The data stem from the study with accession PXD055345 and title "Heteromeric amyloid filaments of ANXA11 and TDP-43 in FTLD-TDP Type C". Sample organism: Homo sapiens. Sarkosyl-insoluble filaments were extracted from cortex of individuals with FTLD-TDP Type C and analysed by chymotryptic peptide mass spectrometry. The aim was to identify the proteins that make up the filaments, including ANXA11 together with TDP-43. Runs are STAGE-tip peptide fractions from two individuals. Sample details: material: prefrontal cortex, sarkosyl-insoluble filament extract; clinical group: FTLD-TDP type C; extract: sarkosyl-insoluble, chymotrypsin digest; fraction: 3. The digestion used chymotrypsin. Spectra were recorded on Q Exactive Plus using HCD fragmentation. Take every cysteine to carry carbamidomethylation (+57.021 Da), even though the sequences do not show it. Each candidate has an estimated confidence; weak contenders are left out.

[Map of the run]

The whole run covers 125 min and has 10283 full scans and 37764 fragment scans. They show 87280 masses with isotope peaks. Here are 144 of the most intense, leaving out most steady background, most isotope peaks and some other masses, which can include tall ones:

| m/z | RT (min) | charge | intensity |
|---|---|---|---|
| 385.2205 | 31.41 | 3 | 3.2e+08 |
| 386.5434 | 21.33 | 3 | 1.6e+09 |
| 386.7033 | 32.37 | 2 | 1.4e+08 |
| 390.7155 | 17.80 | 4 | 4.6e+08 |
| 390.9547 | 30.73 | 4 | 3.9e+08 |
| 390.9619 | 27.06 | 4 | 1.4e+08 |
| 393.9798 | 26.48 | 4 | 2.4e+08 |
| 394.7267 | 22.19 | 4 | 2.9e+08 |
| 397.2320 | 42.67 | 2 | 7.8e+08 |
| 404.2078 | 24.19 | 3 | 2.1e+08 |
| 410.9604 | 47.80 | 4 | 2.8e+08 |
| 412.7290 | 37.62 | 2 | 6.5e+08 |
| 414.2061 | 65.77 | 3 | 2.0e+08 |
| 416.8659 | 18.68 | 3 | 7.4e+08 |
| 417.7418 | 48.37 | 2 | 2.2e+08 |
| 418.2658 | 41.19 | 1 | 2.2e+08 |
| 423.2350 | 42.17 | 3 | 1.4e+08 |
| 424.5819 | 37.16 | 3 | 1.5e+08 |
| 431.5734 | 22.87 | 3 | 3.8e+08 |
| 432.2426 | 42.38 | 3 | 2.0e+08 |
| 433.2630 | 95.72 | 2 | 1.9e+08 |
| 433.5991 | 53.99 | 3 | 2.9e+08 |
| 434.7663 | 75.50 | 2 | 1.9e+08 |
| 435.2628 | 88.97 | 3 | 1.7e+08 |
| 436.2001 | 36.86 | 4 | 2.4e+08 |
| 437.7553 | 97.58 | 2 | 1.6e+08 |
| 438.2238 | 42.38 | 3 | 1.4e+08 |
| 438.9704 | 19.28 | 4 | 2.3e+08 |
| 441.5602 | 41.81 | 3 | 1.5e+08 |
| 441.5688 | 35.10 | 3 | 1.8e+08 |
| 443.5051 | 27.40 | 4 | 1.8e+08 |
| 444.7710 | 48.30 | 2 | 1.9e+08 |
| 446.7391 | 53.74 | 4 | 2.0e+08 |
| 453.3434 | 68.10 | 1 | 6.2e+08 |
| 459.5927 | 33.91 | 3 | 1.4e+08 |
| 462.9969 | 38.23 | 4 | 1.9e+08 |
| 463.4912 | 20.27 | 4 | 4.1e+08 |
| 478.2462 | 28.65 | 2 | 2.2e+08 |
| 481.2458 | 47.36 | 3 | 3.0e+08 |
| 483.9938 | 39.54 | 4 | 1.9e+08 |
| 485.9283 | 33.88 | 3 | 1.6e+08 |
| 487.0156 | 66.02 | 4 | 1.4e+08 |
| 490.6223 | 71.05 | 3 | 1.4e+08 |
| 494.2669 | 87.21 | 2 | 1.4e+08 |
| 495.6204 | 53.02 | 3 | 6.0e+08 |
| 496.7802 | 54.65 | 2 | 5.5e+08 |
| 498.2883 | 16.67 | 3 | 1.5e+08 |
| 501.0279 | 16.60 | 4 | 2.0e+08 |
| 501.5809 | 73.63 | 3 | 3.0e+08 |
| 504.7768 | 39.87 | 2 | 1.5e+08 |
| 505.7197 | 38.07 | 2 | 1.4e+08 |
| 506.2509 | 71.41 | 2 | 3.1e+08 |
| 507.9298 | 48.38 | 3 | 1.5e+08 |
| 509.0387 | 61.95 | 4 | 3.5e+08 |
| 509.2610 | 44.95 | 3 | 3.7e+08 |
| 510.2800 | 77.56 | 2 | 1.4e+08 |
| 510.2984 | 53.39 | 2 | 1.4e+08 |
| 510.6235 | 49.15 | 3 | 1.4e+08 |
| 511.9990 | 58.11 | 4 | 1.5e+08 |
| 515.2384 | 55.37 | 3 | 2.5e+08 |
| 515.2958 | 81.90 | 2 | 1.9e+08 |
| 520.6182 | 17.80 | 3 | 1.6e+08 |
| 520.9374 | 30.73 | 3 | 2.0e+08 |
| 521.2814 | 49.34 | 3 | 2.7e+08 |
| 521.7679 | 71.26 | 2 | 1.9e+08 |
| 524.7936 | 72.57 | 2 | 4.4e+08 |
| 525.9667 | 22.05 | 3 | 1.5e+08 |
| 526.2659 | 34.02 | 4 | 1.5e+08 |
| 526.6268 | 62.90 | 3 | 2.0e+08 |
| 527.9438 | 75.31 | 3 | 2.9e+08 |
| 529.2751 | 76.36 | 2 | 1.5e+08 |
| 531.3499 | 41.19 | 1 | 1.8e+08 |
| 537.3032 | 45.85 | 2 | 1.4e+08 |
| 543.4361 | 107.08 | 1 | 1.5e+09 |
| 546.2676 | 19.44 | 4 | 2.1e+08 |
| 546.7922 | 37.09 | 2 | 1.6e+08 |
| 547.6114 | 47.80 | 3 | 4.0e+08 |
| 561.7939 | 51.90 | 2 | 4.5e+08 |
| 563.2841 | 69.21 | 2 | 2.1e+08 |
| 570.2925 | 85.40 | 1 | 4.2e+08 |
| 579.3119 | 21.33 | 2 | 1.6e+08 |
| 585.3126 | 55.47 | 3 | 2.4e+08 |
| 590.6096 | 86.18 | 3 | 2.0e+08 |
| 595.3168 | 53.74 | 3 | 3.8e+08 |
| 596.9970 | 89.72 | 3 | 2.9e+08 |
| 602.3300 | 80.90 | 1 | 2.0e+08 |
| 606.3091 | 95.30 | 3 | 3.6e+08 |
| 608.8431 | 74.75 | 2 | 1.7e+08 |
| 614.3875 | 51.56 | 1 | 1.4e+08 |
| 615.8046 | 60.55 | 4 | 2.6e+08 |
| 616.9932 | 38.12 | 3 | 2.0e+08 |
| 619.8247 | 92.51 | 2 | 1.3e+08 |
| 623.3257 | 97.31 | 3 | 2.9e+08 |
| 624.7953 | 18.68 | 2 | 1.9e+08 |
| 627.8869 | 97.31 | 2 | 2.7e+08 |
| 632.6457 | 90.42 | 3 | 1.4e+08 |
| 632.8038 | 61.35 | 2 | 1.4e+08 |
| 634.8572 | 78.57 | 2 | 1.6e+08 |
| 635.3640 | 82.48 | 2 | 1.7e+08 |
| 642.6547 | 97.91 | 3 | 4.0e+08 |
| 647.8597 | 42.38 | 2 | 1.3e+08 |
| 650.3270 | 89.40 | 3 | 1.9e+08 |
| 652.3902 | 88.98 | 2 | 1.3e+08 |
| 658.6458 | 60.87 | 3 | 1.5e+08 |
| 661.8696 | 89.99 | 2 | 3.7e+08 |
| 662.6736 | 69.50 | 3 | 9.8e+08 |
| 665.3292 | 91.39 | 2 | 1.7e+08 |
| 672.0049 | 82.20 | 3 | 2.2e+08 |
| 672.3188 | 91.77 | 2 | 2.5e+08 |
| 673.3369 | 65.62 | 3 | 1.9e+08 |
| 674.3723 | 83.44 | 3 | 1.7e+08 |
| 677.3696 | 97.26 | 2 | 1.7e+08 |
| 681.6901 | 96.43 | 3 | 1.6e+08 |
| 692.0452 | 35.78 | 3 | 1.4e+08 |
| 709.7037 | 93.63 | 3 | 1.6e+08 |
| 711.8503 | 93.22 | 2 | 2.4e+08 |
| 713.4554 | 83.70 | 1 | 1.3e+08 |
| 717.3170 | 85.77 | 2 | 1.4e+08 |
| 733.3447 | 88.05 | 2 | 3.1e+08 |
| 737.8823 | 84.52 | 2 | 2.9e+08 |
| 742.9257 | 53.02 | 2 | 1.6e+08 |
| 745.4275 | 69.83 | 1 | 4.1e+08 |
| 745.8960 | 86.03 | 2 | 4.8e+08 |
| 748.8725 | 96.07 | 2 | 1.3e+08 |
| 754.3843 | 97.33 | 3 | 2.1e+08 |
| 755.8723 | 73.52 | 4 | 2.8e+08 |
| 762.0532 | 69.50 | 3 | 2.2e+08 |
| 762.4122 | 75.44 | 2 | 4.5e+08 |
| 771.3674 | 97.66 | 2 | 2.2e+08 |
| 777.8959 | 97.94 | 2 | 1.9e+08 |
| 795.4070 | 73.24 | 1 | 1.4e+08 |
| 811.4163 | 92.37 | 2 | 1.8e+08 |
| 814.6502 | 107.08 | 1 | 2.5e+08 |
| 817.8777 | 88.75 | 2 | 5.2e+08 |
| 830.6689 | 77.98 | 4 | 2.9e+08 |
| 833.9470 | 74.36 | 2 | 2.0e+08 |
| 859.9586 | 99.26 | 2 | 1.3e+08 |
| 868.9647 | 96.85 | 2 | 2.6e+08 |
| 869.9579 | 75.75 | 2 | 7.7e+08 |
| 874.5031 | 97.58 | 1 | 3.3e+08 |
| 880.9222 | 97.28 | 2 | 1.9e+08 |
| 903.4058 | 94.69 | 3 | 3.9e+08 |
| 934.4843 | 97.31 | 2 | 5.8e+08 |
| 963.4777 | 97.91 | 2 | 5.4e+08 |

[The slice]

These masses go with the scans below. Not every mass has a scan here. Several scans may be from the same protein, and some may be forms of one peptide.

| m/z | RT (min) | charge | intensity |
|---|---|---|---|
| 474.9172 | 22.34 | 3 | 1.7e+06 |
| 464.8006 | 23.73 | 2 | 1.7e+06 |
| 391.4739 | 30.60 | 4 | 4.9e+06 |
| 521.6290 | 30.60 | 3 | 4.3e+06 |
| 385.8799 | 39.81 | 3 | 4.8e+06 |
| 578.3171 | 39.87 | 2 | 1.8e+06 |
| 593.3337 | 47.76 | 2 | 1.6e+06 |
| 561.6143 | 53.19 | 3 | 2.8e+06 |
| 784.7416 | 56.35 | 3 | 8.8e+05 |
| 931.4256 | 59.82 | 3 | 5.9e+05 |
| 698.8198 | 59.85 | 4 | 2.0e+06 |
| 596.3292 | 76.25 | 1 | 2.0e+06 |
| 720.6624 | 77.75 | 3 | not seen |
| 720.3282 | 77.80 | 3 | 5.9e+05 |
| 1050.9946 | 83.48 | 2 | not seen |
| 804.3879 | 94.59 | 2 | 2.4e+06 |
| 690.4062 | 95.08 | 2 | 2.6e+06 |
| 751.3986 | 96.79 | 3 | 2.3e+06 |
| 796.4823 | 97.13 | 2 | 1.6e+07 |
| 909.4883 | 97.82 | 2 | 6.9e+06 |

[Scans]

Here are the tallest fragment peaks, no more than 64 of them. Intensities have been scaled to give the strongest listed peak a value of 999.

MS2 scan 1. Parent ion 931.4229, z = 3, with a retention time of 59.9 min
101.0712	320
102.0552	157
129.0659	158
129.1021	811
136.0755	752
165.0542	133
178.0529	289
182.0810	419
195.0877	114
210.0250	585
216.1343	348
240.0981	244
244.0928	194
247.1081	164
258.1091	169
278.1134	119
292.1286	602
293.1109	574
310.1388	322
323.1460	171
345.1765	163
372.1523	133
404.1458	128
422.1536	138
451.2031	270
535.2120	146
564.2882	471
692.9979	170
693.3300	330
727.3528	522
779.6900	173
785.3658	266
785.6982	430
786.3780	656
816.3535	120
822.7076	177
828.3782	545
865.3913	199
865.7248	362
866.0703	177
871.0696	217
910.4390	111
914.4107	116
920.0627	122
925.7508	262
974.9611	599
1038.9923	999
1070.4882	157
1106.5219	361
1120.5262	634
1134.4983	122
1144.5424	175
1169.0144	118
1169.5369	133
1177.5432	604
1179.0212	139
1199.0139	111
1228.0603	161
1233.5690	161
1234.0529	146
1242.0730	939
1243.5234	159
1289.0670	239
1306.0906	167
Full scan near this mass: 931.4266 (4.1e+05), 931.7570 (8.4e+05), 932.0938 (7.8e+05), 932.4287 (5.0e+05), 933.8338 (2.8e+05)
Call: SKECPVDRTGRVADFTEQYNEQY - 0.99
From: RNA-binding protein 4B (RBM4B, Q9BQ04)
Fragment assignments:
| m/z | ion |
|---|---|
| 182.0810 | y1 |
| 310.1388 | y2 |
| 1289.0670 | y21 2+ |
| 216.1343 | b2 |
| 345.1765 | b3 |
| 816.3535 | b7 |
| 786.3780 | b14 2+ |
| 910.4390 | b16 2+ |
| 974.9611 | b17 2+ |
| 1038.9923 | b18 2+ |
| 1120.5262 | b19 2+ |
| 1177.5432 | b20 2+ |
| 1242.0730 | b21 2+ |
| 1306.0906 | b22 2+ |
| 292.1286 | y2-H2O |
| 293.1109 | y2-NH3 |
| 422.1536 | y3-NH3 |
| 535.2120 | y4-H2O |
| 925.7508 | prec-NH3 3+ |
| 240.0981 | internal EQ-H2O |
| 244.0928 | internal NE |
| 258.1091 | internal EQ |
| 278.1134 | internal YN |
| 372.1523 | internal NEQ |
| 101.0712 | immonium Q |
| 102.0552 | immonium E |
| 136.0755 | immonium Y |

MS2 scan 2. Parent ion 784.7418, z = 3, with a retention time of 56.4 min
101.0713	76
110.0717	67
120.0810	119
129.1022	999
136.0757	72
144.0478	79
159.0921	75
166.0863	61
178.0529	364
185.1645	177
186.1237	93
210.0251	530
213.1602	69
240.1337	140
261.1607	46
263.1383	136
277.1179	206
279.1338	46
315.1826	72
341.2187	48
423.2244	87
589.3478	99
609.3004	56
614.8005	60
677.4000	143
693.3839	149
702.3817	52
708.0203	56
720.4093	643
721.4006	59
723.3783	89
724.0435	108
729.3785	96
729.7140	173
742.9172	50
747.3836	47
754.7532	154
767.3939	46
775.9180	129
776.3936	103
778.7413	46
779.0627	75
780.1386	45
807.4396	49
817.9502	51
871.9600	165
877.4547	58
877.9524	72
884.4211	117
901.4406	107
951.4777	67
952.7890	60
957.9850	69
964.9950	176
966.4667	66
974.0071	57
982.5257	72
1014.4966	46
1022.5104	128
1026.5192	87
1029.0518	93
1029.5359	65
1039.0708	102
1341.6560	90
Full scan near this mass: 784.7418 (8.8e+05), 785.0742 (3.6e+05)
Call: VIQKEKKSCGQVVEEWKEF isolated at M+1 - 0.99
From: Sodium/potassium-transporting ATPase subunit beta-2 (ATP1B2, P14415)
Fragment assignments:
| m/z | ion |
|---|---|
| 166.0863 | y1 |
| 423.2244 | y3 |
| 609.3004 | y4 |
| 966.4667 | y7 |
| 213.1602 | b2 |
| 341.2187 | b3 |
| 693.3839 | b12 2+ |
| 742.9172 | b13 2+ |
| 807.4396 | b14 2+ |
| 871.9600 | b15 2+ |
| 964.9950 | b16 2+ |
| 1029.0518 | b17 2+ |
| 277.1179 | y2-H2O |
| 185.1645 | a2 |
| 101.0713 | immonium Q |
| 120.0810 | immonium F |
| 159.0921 | immonium W |

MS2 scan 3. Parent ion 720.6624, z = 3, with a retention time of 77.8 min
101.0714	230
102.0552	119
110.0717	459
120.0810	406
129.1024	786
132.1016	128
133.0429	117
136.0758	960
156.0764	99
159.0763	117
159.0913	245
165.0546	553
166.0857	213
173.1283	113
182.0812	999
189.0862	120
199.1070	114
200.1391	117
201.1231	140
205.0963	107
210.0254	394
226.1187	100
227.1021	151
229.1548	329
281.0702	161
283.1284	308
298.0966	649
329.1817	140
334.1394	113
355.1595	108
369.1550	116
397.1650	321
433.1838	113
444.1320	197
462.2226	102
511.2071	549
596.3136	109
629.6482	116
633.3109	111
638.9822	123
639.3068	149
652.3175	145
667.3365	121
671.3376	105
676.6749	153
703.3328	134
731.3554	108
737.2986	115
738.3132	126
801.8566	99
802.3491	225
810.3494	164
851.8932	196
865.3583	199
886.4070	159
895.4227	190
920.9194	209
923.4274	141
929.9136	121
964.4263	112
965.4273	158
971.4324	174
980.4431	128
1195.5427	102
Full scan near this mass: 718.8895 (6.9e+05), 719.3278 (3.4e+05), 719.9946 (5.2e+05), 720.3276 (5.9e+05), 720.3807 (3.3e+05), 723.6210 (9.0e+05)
Call: CHVNPEQVICIHDVSSTY isolated at M+2 - 0.99
From: CTP synthase 2 (CTPS2, Q9NRF8)
Fragment assignments:
| m/z | ion |
|---|---|
| 182.0812 | y1 |
| 283.1284 | y2 |
| 298.0966 | b2 |
| 397.1650 | b3 |
| 511.2071 | b4 |
| 737.2986 | b6 |
| 369.1550 | b6 2+ |
| 865.3583 | b7 |
| 433.1838 | b7 2+ |
| 964.4263 | b8 |
| 801.8566 | b13 2+ |
| 929.9136 | b16-NH3 2+ |
| 980.4431 | b17-NH3 2+ |
| 133.0429 | a1 |
| 355.1595 | internal PEQ |
| 101.0714 | immonium Q |
| 102.0552 | immonium E |
| 110.0717 | immonium H |
| 136.0758 | immonium Y |
| 965.4273 | b8 13C |

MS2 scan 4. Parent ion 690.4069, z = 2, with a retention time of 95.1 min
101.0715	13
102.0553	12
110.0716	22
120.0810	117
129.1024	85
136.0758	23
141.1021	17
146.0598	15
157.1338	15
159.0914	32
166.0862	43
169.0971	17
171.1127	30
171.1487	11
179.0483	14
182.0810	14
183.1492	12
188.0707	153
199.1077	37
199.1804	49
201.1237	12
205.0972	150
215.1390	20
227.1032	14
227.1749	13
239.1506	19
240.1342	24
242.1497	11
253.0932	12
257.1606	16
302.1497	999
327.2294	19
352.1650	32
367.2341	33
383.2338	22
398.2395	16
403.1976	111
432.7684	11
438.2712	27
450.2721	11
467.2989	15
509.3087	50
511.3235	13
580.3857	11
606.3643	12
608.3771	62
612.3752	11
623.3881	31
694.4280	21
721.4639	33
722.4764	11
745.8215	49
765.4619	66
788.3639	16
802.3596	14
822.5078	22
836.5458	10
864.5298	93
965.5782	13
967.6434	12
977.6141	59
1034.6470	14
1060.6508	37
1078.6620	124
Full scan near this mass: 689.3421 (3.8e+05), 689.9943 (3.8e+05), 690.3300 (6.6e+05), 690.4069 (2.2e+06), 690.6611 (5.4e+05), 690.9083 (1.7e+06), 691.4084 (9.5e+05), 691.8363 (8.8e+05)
Call: KQPIGVAAVITPW - 0.99
From: Succinate-semialdehyde dehydrogenase, mitochondrial (ALDH5A1, P51649)
Fragment assignments:
| m/z | ion |
|---|---|
| 205.0972 | y1 |
| 302.1497 | y2 |
| 403.1976 | y3 |
| 257.1606 | b2 |
| 467.2989 | b4 |
| 623.3881 | b6 |
| 694.4280 | b7 |
| 765.4619 | b8 |
| 383.2338 | b8 2+ |
| 864.5298 | b9 |
| 432.7684 | b9 2+ |
| 977.6141 | b10 |
| 1078.6620 | b11 |
| 239.1506 | b2-H2O |
| 240.1342 | b2-NH3 |
| 450.2721 | b4-NH3 |
| 606.3643 | b6-NH3 |
| 1060.6508 | b11-H2O |
| 171.1127 | internal IG |
| 199.1077 | internal TP |
| 215.1390 | internal IT |
| 242.1497 | internal VAA |
| 367.2341 | internal PIGV |
| 438.2712 | internal PIGVA |
| 509.3087 | internal PIGVAA |
| 101.0715 | immonium Q |
| 159.0914 | immonium W |

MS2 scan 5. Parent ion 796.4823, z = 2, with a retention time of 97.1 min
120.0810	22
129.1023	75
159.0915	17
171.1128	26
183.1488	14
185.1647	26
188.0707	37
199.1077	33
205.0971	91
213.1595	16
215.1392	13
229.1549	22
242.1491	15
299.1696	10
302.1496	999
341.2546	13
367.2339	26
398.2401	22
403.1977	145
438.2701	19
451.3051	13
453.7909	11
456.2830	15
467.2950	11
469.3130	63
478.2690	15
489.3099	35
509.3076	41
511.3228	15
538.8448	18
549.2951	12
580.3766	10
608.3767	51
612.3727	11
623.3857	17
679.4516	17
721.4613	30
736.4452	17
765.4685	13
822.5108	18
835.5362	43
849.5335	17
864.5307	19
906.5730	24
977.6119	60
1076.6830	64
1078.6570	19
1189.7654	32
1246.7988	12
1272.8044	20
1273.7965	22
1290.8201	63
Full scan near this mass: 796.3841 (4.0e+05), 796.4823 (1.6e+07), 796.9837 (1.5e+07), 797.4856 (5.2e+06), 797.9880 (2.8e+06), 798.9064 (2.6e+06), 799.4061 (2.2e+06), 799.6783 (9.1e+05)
Compared with scan 4, this peptide measures about 212.15 Da heavier. The peaks in common include scan 4's y1, y2 and y3. Moved by the same mass: scan 4's b2 to 469.3130 (b4 here), b4 to 679.4516 (b6 here), b6 to 835.5362 (b8 here), b7 to 906.5730 (b9 here), b8 to 977.6119 (b10 here).
Call: VLKQPIGVAAVITPW - 0.99
From: Succinate-semialdehyde dehydrogenase, mitochondrial (ALDH5A1, P51649)
Fragment assignments:
| m/z | ion |
|---|---|
| 205.0971 | y1 |
| 302.1496 | y2 |
| 403.1977 | y3 |
| 213.1595 | b2 |
| 341.2546 | b3 |
| 469.3130 | b4 |
| 679.4516 | b6 |
| 835.5362 | b8 |
| 906.5730 | b9 |
| 453.7909 | b9 2+ |
| 977.6119 | b10 |
| 489.3099 | b10 2+ |
| 1076.6830 | b11 |
| 538.8448 | b11 2+ |
| 1189.7654 | b12 |
| 1290.8201 | b13 |
| 451.3051 | b4-H2O |
| 1272.8044 | b13-H2O |
| 1273.7965 | b13-NH3 |
| 185.1647 | a2 |
| 171.1128 | internal IG |
| 199.1077 | internal TP |
| 215.1392 | internal IT |
| 242.1491 | internal VAA |
| 299.1696 | internal GVAA |
| 367.2339 | internal PIGV |
| 438.2701 | internal PIGVA |
| 467.2950 | internal LKQP |
| 509.3076 | internal PIGVAA |
| 159.0915 | immonium W |

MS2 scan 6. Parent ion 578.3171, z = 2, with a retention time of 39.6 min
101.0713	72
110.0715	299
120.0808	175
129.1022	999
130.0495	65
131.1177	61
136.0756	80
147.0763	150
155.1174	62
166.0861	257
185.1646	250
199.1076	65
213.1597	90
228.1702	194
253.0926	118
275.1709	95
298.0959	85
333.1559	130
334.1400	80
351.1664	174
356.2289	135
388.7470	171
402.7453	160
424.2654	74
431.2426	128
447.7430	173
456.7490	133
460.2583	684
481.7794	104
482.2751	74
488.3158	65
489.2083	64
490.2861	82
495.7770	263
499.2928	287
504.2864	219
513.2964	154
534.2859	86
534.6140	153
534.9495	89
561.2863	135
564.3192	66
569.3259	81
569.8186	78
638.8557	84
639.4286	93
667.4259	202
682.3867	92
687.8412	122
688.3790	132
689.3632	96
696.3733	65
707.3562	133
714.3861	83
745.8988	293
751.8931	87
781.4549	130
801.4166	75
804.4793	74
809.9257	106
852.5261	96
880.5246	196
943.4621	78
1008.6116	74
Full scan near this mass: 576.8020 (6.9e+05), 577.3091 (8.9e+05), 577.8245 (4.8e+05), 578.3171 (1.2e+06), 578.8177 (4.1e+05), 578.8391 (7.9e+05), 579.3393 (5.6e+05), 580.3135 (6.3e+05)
Call: LVQRGIHDAF - 0.99
From: Succinate-semialdehyde dehydrogenase, mitochondrial (ALDH5A1, P51649)
Fragment assignments:
| m/z | ion |
|---|---|
| 166.0861 | y1 |
| 489.2083 | y4 |
| 213.1597 | b2 |
| 667.4259 | b6 |
| 804.4793 | b7 |
| 402.7453 | b7 2+ |
| 460.2583 | b8 2+ |
| 495.7770 | b9 2+ |
| 334.1400 | y3-H2O |
| 185.1646 | a2 |
| 639.4286 | a6 |
| 101.0713 | immonium Q |
| 110.0715 | immonium H |
| 120.0808 | immonium F |

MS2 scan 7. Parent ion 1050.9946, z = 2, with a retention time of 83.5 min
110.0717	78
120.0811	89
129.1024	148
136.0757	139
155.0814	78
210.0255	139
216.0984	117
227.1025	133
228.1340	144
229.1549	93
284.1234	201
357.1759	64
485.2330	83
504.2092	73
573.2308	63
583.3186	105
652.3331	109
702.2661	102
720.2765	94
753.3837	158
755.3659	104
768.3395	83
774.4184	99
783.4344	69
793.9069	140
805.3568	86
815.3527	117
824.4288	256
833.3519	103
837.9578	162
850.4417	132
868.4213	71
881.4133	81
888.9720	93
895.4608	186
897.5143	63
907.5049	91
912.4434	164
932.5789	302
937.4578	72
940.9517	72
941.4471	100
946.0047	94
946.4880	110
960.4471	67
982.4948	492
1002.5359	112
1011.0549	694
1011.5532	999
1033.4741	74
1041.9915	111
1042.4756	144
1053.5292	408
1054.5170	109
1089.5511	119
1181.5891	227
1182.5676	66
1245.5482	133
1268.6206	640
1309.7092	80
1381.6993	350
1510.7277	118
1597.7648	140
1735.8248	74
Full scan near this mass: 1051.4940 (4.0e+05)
Call: GYGPESELSQASAATRNSLY - 0.99
From: RNA-binding protein 4B (RBM4B, Q9BQ04)
Fragment assignments:
| m/z | ion |
|---|---|
| 652.3331 | y5 |
| 753.3837 | y6 |
| 824.4288 | y7 |
| 895.4608 | y8 |
| 982.4948 | y9 |
| 1053.5292 | y10 |
| 1181.5891 | y11 |
| 1268.6206 | y12 |
| 1381.6993 | y13 |
| 1510.7277 | y14 |
| 1597.7648 | y15 |
| 912.4434 | y17 2+ |
| 940.9517 | y18 2+ |
| 504.2092 | b5 |
| 720.2765 | b7 |
| 833.3519 | b8 |
| 960.4471 | b19 2+ |
| 573.2308 | b6-H2O |
| 702.2661 | b7-H2O |
| 815.3527 | b8-H2O |
| 1041.9915 | prec-H2O 2+ |
| 1042.4756 | prec-NH3 2+ |
| 155.0814 | internal GP |
| 216.0984 | internal SQ |
| 227.1025 | internal PE |
| 284.1234 | internal GPE |
| 136.0757 | immonium Y |
| 941.4471 | y18 2+ 13C |

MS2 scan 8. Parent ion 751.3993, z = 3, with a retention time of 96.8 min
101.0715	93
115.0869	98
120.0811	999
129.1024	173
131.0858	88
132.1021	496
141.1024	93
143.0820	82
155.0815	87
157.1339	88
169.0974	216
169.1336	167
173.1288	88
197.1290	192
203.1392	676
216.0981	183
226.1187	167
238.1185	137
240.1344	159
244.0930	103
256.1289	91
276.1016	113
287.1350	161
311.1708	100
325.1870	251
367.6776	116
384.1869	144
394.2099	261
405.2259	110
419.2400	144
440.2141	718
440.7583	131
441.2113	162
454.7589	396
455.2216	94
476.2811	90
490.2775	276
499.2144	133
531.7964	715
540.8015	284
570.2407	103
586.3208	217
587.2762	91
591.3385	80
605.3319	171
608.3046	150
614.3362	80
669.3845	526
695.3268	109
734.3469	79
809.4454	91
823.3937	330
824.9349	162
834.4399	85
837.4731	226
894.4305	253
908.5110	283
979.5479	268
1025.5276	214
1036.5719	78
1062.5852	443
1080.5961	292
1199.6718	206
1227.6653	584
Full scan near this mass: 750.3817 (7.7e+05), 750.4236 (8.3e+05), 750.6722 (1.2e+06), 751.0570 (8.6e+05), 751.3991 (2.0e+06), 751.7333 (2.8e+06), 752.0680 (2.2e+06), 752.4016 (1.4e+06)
Call: VGGRWLPAAATFPVQDPASGAAL - 0.90
From: Succinate-semialdehyde dehydrogenase, mitochondrial (ALDH5A1, P51649)
Fragment assignments:
| m/z | ion |
|---|---|
| 132.1021 | y1 |
| 203.1392 | y2 |
| 586.3208 | y7 |
| 1025.5276 | y11 |
| 669.3845 | b6 |
| 837.4731 | b8 |
| 419.2400 | b8 2+ |
| 908.5110 | b9 |
| 454.7589 | b9 2+ |
| 979.5479 | b10 |
| 490.2775 | b10 2+ |
| 1080.5961 | b11 |
| 540.8015 | b11 2+ |
| 1227.6653 | b12 |
| 614.3362 | b12 2+ |
| 1062.5852 | b11-H2O |
| 531.7964 | b11-H2O 2+ |
| 605.3319 | b12-H2O 2+ |
| 824.9349 | b16-H2O 2+ |
| 129.1024 | a2 |
| 1199.6718 | a12 |
| 115.0869 | internal AA-CO |
| 141.1024 | internal PA-CO |
| 143.0820 | internal AA |
| 169.0974 | internal PA |
| 169.1336 | internal PV-CO |
| 197.1290 | internal PV |
| 216.0981 | internal ASG |
| 238.1185 | internal PAS-H2O |
| 240.1344 | internal PAA |
| 244.0930 | internal QD |
| 256.1289 | internal PAS |
| 287.1350 | internal ASGA |
| 311.1708 | internal PAAA |
| 325.1870 | internal PVQ |
| 384.1869 | internal PASGA |
| 440.2141 | internal PVQD |
| 608.3046 | internal PVQDPA |
| 101.0715 | immonium Q |
| 120.0811 | immonium F |

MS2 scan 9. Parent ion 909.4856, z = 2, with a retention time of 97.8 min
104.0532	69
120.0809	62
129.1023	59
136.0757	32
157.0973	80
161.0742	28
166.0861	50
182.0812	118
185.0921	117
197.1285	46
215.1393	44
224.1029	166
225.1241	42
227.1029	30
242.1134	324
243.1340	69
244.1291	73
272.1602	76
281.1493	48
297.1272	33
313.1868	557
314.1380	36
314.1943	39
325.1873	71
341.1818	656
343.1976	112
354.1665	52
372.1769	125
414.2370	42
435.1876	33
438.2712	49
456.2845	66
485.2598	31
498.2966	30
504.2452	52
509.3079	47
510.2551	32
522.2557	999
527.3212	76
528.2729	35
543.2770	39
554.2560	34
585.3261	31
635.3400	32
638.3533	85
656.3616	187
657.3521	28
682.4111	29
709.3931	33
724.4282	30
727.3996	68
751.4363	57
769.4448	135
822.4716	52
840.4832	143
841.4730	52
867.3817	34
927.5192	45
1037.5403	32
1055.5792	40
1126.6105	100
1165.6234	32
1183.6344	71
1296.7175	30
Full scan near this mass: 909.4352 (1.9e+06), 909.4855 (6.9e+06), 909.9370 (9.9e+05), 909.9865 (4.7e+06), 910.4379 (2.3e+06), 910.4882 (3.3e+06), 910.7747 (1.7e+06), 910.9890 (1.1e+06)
Call: SALALAELASQAGIPSGVY - 0.99
From: Succinate-semialdehyde dehydrogenase, mitochondrial (ALDH5A1, P51649)
Fragment assignments:
| m/z | ion |
|---|---|
| 182.0812 | y1 |
| 281.1493 | y2 |
| 522.2557 | y5 |
| 635.3400 | y6 |
| 272.1602 | b3 |
| 343.1976 | b4 |
| 456.2845 | b5 |
| 527.3212 | b6 |
| 656.3616 | b7 |
| 769.4448 | b8 |
| 840.4832 | b9 |
| 927.5192 | b10 |
| 1055.5792 | b11 |
| 1126.6105 | b12 |
| 1183.6344 | b13 |
| 1296.7175 | b14 |
| 504.2452 | y5-H2O |
| 325.1873 | b4-H2O |
| 438.2712 | b5-H2O |
| 509.3079 | b6-H2O |
| 638.3533 | b7-H2O |
| 751.4363 | b8-H2O |
| 822.4716 | b9-H2O |
| 1165.6234 | b13-H2O |
| 129.1023 | internal GV-CO |
| 157.0973 | internal GV |
| 185.0921 | internal PS |
| 215.1393 | internal EL-CO |
| 224.1029 | internal PSG-H2O |
| 225.1241 | internal EL-H2O |
| 242.1134 | internal PSG |
| 243.1340 | internal EL |
| 244.1291 | internal SGV |
| 341.1818 | internal PSGV |
| 136.0757 | immonium Y |

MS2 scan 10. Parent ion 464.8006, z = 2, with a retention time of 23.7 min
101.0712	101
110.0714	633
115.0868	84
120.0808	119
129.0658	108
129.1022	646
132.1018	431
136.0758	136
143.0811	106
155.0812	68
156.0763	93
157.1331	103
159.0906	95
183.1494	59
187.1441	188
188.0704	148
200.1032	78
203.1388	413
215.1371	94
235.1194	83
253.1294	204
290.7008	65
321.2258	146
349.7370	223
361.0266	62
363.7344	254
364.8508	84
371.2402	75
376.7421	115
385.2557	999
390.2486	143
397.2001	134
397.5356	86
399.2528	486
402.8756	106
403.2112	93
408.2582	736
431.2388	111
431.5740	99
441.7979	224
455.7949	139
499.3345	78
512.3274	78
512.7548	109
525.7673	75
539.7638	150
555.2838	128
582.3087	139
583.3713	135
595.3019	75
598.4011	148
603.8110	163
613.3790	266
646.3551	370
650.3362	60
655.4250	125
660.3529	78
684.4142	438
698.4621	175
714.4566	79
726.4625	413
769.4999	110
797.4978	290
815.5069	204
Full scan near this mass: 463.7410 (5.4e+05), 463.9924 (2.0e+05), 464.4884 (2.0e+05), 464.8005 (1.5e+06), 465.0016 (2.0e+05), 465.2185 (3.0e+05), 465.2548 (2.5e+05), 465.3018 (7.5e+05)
Call: ITRKVGAAL - 0.99
From: Succinate-semialdehyde dehydrogenase, mitochondrial (ALDH5A1, P51649)
Fragment assignments:
| m/z | ion |
|---|---|
| 132.1018 | y1 |
| 203.1388 | y2 |
| 714.4566 | y7 |
| 815.5069 | y8 |
| 408.2582 | y8 2+ |
| 215.1371 | b2 |
| 371.2402 | b3 |
| 499.3345 | b4 |
| 598.4011 | b5 |
| 655.4250 | b6 |
| 726.4625 | b7 |
| 363.7344 | b7 2+ |
| 797.4978 | b8 |
| 399.2528 | b8 2+ |
| 290.7008 | b5-H2O 2+ |
| 390.2486 | b8-H2O 2+ |
| 187.1441 | a2 |
| 698.4621 | a7 |
| 769.4999 | a8 |
| 455.7949 | prec-H2O 2+ |
| 200.1032 | internal GAA |

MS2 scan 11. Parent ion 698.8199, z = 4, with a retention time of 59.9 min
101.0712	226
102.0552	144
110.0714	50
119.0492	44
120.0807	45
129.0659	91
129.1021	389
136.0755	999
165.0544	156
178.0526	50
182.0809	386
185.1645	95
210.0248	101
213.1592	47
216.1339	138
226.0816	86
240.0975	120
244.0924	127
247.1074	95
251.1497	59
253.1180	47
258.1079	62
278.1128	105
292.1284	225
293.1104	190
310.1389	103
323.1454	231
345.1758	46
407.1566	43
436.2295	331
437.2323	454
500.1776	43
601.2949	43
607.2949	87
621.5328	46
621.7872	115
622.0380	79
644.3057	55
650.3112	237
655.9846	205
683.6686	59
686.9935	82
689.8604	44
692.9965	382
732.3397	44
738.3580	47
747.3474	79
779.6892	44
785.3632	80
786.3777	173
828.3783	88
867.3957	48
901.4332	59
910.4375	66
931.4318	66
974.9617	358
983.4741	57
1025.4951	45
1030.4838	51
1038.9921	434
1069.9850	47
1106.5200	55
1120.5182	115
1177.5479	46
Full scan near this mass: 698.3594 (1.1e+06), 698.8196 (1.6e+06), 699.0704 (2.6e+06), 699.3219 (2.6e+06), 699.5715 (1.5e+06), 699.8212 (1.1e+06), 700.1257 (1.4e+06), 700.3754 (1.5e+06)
Same neutral mass as scan 1, in a different charge state and at about the same time. Shared peaks include scan 1's b14 2+, b16 2+, b17 2+, b18 2+, b19 2+, b20 2+, y1 and y2.
Call: SKECPVDRTGRVADFTEQYNEQY - 0.90
From: RNA-binding protein 4B (RBM4B, Q9BQ04)
Fragment assignments:
| m/z | ion |
|---|---|
| 182.0809 | y1 |
| 310.1389 | y2 |
| 216.1339 | b2 |
| 345.1758 | b3 |
| 786.3777 | b14 2+ |
| 910.4375 | b16 2+ |
| 607.2949 | b16 3+ |
| 974.9617 | b17 2+ |
| 650.3112 | b17 3+ |
| 1038.9921 | b18 2+ |
| 692.9965 | b18 3+ |
| 1120.5182 | b19 2+ |
| 747.3474 | b19 3+ |
| 1177.5479 | b20 2+ |
| 785.3632 | b20 3+ |
| 828.3783 | b21 3+ |
| 292.1284 | y2-H2O |
| 293.1104 | y2-NH3 |
| 901.4332 | b16-H2O 2+ |
| 1030.4838 | b18-NH3 2+ |
| 226.0816 | internal NE-H2O |
| 240.0975 | internal EQ-H2O |
| 244.0924 | internal NE |
| 258.1079 | internal EQ |
| 278.1128 | internal YN |
| 407.1566 | internal YNE |
| 101.0712 | immonium Q |
| 102.0552 | immonium E |
| 120.0807 | immonium F |
| 136.0755 | immonium Y |

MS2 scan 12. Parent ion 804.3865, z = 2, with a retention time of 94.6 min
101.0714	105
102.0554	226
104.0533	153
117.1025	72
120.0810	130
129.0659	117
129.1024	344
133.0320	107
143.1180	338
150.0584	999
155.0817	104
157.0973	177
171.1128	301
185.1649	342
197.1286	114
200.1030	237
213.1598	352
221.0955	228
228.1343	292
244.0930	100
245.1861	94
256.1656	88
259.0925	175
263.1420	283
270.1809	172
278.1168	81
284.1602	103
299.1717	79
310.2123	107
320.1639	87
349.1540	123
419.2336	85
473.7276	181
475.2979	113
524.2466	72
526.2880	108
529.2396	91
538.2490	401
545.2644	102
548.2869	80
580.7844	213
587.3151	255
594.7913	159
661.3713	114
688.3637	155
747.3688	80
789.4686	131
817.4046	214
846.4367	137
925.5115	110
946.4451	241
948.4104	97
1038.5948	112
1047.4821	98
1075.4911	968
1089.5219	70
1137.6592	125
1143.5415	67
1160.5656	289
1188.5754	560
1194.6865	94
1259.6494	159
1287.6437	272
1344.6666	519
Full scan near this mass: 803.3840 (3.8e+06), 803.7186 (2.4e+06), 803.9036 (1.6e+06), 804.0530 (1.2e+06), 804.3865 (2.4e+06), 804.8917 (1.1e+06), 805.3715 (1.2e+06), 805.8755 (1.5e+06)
Call: IVFDSANVDQAVAGAM - 0.99
From: Succinate-semialdehyde dehydrogenase, mitochondrial (ALDH5A1, P51649)
Fragment assignments:
| m/z | ion |
|---|---|
| 150.0584 | y1 |
| 221.0955 | y2 |
| 278.1168 | y3 |
| 349.1540 | y4 |
| 213.1598 | b2 |
| 747.3688 | b7 |
| 846.4367 | b8 |
| 1089.5219 | b10 |
| 1160.5656 | b11 |
| 1143.5415 | b11-NH3 |
| 185.1649 | a2 |
| 200.1030 | internal AGA |
| 228.1343 | internal VAG |
| 299.1717 | internal QAV |
| 101.0714 | immonium Q |
| 104.0533 | immonium M |
| 120.0810 | immonium F |

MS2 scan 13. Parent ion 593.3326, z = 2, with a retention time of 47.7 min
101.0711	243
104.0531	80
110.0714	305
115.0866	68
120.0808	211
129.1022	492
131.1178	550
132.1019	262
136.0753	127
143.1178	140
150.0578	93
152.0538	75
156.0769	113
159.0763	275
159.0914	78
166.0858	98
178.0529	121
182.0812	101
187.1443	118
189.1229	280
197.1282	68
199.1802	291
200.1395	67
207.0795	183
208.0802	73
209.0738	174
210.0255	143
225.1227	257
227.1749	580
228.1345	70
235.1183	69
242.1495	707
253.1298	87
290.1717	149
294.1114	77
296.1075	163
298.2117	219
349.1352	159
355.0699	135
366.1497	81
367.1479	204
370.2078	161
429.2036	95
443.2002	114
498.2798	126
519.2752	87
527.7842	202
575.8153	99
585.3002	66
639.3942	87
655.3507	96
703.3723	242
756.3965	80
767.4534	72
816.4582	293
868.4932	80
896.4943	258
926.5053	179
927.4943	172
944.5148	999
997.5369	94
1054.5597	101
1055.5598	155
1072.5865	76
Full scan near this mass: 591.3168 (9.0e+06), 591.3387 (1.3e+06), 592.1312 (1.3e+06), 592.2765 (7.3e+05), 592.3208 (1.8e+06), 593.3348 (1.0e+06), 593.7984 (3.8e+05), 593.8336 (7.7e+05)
Call: LQQLRQETGL - 0.99
From: Actin-related protein 2/3 complex subunit 3 (ARPC3, O15145)
Fragment assignments:
| m/z | ion |
|---|---|
| 132.1019 | y1 |
| 189.1229 | y2 |
| 290.1717 | y3 |
| 703.3723 | y6 |
| 816.4582 | y7 |
| 944.5148 | y8 |
| 242.1495 | b2 |
| 370.2078 | b3 |
| 639.3942 | b5 |
| 767.4534 | b6 |
| 896.4943 | b7 |
| 997.5369 | b8 |
| 1054.5597 | b9 |
| 527.7842 | b9 2+ |
| 926.5053 | y8-H2O |
| 927.4943 | y8-NH3 |
| 225.1227 | b2-NH3 |
| 519.2752 | b9-NH3 2+ |
| 868.4932 | a7 |
| 159.0763 | internal TG |
| 101.0711 | immonium Q |

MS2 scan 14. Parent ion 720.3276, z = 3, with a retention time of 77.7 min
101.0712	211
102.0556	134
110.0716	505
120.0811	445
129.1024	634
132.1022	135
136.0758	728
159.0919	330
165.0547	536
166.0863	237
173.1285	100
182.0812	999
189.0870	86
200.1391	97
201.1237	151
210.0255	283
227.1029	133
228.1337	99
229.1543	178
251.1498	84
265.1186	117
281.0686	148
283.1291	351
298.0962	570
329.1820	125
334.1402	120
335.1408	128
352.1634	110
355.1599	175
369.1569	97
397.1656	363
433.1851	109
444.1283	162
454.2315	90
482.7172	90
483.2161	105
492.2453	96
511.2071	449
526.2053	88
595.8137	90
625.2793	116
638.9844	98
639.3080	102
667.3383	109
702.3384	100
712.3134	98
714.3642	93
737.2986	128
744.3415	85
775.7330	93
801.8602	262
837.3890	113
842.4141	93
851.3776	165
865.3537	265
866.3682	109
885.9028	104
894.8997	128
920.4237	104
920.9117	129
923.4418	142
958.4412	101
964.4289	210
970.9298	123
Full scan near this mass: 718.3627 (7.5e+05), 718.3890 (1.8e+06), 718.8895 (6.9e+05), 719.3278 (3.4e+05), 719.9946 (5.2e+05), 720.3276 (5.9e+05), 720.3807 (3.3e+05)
Call: CHVNPEQVICIHDVSSTY isolated at M+1 - 0.99
From: CTP synthase 2 (CTPS2, Q9NRF8)
Fragment assignments:
| m/z | ion |
|---|---|
| 182.0812 | y1 |
| 283.1291 | y2 |
| 298.0962 | b2 |
| 397.1656 | b3 |
| 511.2071 | b4 |
| 737.2986 | b6 |
| 369.1569 | b6 2+ |
| 865.3537 | b7 |
| 433.1851 | b7 2+ |
| 964.4289 | b8 |
| 482.7172 | b8 2+ |
| 744.3415 | b12 2+ |
| 801.8602 | b13 2+ |
| 894.8997 | b15 2+ |
| 265.1186 | y2-H2O |
| 702.3384 | y12-H2O 2+ |
| 885.9028 | b15-H2O 2+ |
| 483.2161 | a4 |
| 189.0870 | internal ST |
| 200.1391 | internal QV-CO |
| 227.1029 | internal PE |
| 228.1337 | internal QV |
| 251.1498 | internal IH |
| 352.1634 | internal HDV |
| 355.1599 | internal PEQ |
| 454.2315 | internal PEQV |
| 526.2053 | internal CIHD |
| 101.0712 | immonium Q |
| 102.0556 | immonium E |
| 110.0716 | immonium H |
| 136.0758 | immonium Y |

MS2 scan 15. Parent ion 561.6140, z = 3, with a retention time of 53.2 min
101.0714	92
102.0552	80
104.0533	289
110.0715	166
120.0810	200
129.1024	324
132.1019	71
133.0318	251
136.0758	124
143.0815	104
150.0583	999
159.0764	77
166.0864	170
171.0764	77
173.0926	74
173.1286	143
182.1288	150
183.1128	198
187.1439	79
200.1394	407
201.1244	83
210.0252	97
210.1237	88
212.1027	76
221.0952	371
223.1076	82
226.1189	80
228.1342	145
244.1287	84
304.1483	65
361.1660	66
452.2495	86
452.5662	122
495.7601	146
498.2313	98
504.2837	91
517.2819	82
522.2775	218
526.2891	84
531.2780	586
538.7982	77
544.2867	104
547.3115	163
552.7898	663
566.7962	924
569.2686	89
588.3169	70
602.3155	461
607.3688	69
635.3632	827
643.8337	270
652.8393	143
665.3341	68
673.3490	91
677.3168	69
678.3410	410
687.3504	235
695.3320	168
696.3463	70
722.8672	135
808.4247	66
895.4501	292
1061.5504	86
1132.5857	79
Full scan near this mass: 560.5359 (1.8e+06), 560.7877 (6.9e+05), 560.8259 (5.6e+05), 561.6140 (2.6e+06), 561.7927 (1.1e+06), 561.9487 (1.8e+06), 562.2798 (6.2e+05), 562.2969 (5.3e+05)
Call: DRHLLPNSGAAATSAAM - 0.99
From: RNA-binding protein 4B (RBM4B, Q9BQ04)
Fragment assignments:
| m/z | ion |
|---|---|
| 150.0583 | y1 |
| 221.0952 | y2 |
| 522.2775 | b4 |
| 635.3632 | b5 |
| 495.7601 | b9 2+ |
| 1061.5504 | b10 |
| 531.2780 | b10 2+ |
| 1132.5857 | b11 |
| 566.7962 | b11 2+ |
| 602.3155 | b12 2+ |
| 652.8393 | b13 2+ |
| 643.8337 | b13-H2O 2+ |
| 687.3504 | b14-H2O 2+ |
| 722.8672 | b15-H2O 2+ |
| 607.3688 | a5 |
| 143.0815 | internal AA |
| 159.0764 | internal SA |
| 173.0926 | internal AT |
| 212.1027 | internal PN |
| 226.1189 | internal AAT-H2O |
| 244.1287 | internal AAT |
| 498.2313 | internal PNSGAA |
| 104.0533 | immonium M |
| 110.0715 | immonium H |

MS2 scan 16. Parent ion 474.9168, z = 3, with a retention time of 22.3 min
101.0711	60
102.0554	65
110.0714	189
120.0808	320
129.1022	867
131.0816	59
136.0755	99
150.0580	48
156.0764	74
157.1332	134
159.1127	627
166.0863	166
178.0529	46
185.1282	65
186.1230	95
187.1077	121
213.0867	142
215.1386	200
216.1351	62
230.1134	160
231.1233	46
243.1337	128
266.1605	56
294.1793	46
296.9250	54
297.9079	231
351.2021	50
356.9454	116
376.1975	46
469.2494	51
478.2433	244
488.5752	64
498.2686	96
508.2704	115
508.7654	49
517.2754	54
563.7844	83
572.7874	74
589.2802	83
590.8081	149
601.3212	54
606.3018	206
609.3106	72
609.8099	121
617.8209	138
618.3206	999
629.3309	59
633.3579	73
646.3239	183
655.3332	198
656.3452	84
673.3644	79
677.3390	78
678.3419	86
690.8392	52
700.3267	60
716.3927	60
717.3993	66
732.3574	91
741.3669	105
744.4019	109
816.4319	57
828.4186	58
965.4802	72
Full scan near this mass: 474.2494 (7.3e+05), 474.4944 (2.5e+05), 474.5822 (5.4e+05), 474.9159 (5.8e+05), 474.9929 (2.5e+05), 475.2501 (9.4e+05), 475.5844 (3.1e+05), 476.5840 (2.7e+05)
Call: IESKHKSDFGKF - 0.99
From: Calreticulin (CALR, P27797)
Fragment assignments:
| m/z | ion |
|---|---|
| 166.0863 | y1 |
| 294.1793 | y2 |
| 351.2021 | y3 |
| 498.2686 | y4 |
| 700.3267 | y6 |
| 828.4186 | y7 |
| 965.4802 | y8 |
| 590.8081 | y10 2+ |
| 655.3332 | y11 2+ |
| 243.1337 | b2 |
| 629.3309 | b11 2+ |
| 646.3239 | y11-H2O 2+ |
| 215.1386 | a2 |
| 102.0554 | immonium E |
| 110.0714 | immonium H |
| 120.0808 | immonium F |

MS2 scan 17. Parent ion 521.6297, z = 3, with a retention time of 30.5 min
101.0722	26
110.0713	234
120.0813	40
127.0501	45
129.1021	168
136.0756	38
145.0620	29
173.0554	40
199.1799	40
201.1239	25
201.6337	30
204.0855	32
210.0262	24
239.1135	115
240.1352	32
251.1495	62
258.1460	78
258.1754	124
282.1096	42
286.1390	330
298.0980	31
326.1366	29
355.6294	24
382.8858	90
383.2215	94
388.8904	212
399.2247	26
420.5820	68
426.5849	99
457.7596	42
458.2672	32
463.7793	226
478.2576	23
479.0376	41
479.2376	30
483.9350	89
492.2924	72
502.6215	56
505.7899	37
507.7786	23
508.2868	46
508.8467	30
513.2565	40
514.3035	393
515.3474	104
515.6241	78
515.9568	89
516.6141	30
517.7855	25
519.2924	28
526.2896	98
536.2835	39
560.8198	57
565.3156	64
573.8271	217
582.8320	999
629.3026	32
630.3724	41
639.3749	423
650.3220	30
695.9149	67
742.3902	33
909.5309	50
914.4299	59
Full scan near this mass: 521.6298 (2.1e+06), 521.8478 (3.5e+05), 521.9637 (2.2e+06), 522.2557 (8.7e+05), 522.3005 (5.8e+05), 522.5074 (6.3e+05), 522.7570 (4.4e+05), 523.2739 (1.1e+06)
Call: GDIIHTPAKDRRAL - 0.99
From: Succinate-semialdehyde dehydrogenase, mitochondrial (ALDH5A1, P51649)
Fragment assignments:
| m/z | ion |
|---|---|
| 515.3474 | y4 |
| 258.1754 | y4 2+ |
| 630.3724 | y5 |
| 463.7793 | y8 2+ |
| 514.3035 | y9 2+ |
| 582.8320 | y10 2+ |
| 639.3749 | y11 2+ |
| 426.5849 | y11 3+ |
| 695.9149 | y12 2+ |
| 502.6215 | y13 3+ |
| 173.0554 | b2 |
| 286.1390 | b3 |
| 399.2247 | b4 |
| 536.2835 | b5 |
| 909.5309 | y8-NH3 |
| 505.7899 | y9-NH3 2+ |
| 573.8271 | y10-H2O 2+ |
| 145.0620 | a2 |
| 258.1460 | a3 |
| 508.2868 | a5 |
| 515.6241 | prec-H2O 3+ |
| 515.9568 | prec-NH3 3+ |
| 239.1135 | internal HT |
| 251.1495 | internal IH |
| 110.0713 | immonium H |

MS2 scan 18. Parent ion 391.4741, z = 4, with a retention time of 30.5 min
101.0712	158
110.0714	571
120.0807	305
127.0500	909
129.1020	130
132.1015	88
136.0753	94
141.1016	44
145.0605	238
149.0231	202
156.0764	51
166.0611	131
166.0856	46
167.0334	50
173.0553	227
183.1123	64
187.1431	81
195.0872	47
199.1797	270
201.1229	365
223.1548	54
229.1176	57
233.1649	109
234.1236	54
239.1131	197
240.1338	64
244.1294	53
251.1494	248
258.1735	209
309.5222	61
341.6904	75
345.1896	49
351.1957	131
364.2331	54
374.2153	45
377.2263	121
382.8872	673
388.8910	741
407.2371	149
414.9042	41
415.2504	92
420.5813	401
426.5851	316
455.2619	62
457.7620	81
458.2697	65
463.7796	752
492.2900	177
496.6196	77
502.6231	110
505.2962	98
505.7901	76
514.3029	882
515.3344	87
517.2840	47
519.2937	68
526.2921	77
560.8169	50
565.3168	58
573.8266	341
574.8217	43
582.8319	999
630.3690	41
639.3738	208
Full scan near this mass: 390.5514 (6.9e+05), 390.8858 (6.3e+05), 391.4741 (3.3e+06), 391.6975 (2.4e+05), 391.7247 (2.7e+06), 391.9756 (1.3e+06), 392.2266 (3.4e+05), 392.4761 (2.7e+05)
The same neutral mass as scan 17, in a different charge state and at about the same time. The peaks in common include scan 17's y4 2+, y5, y8 2+, y9 2+, y10 2+, y11 2+, y11 3+ and y13 3+.
Call: GDIIHTPAKDRRAL - 0.99
From: Succinate-semialdehyde dehydrogenase, mitochondrial (ALDH5A1, P51649)
Fragment assignments:
| m/z | ion |
|---|---|
| 132.1015 | y1 |
| 258.1735 | y4 2+ |
| 630.3690 | y5 |
| 415.2504 | y7 2+ |
| 463.7796 | y8 2+ |
| 309.5222 | y8 3+ |
| 514.3029 | y9 2+ |
| 582.8319 | y10 2+ |
| 388.8910 | y10 3+ |
| 639.3738 | y11 2+ |
| 426.5851 | y11 3+ |
| 502.6231 | y13 3+ |
| 173.0553 | b2 |
| 455.2619 | y8-NH3 2+ |
| 505.2962 | y9-H2O 2+ |
| 505.7901 | y9-NH3 2+ |
| 573.8266 | y10-H2O 2+ |
| 145.0605 | a2 |
| 201.1229 | internal DI-CO |
| 223.1548 | internal IH-CO |
| 229.1176 | internal DI |
| 239.1131 | internal HT |
| 244.1294 | internal KD |
| 251.1494 | internal IH |
| 364.2331 | internal IIH |
| 110.0714 | immonium H |

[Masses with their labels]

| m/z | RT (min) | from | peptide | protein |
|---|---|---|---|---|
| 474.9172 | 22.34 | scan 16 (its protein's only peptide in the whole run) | IESKHKSDFGKF | CALR (rests on one peptide) |
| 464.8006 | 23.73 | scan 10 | ITRKVGAAL | ALDH5A1 |
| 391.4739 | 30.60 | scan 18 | GDIIHTPAKDRRAL | ALDH5A1 |
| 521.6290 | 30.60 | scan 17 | GDIIHTPAKDRRAL | ALDH5A1 |
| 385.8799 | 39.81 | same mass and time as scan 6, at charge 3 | LVQRGIHDAF | ALDH5A1 |
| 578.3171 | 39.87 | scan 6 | LVQRGIHDAF | ALDH5A1 |
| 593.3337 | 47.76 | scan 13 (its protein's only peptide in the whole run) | LQQLRQETGL | ARPC3 (rests on one peptide) |
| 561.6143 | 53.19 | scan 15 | DRHLLPNSGAAATSAAM | RBM4B |
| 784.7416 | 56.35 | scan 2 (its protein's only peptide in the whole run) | VIQKEKKSCGQVVEEWKEF isolated at M+1 | ATP1B2 (rests on one peptide) |
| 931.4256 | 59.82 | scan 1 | SKECPVDRTGRVADFTEQYNEQY | RBM4B |
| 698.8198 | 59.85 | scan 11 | SKECPVDRTGRVADFTEQYNEQY | RBM4B |
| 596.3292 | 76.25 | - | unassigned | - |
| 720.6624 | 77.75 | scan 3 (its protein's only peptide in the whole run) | CHVNPEQVICIHDVSSTY isolated at M+2 | CTPS2 (rests on one peptide) |
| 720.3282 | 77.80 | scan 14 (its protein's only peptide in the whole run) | CHVNPEQVICIHDVSSTY isolated at M+1 | CTPS2 (rests on one peptide) |
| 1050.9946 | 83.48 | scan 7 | GYGPESELSQASAATRNSLY | RBM4B |
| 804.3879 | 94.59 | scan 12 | IVFDSANVDQAVAGAM | ALDH5A1 |
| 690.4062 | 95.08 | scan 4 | KQPIGVAAVITPW | ALDH5A1 |
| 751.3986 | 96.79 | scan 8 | VGGRWLPAAATFPVQDPASGAAL | ALDH5A1 |
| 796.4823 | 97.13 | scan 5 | VLKQPIGVAAVITPW | ALDH5A1 |
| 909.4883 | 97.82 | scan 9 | SALALAELASQAGIPSGVY | ALDH5A1 |

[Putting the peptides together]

- Scans 1, 7, 11 and 15: 3 peptides of RNA-binding protein 4B (RBM4B, Q9BQ04). These scans cover residues 172-194, 272-288 and 321-340 of its 359 residues.
- Scans 4, 5, 6, 8, 9, 10, 12, 17 and 18: 8 peptides of Succinate-semialdehyde dehydrogenase, mitochondrial (ALDH5A1, P51649). These scans cover residues 65-87, 176-204, 211-219, 236-254, 314-329 and 347-356 of its 535 residues.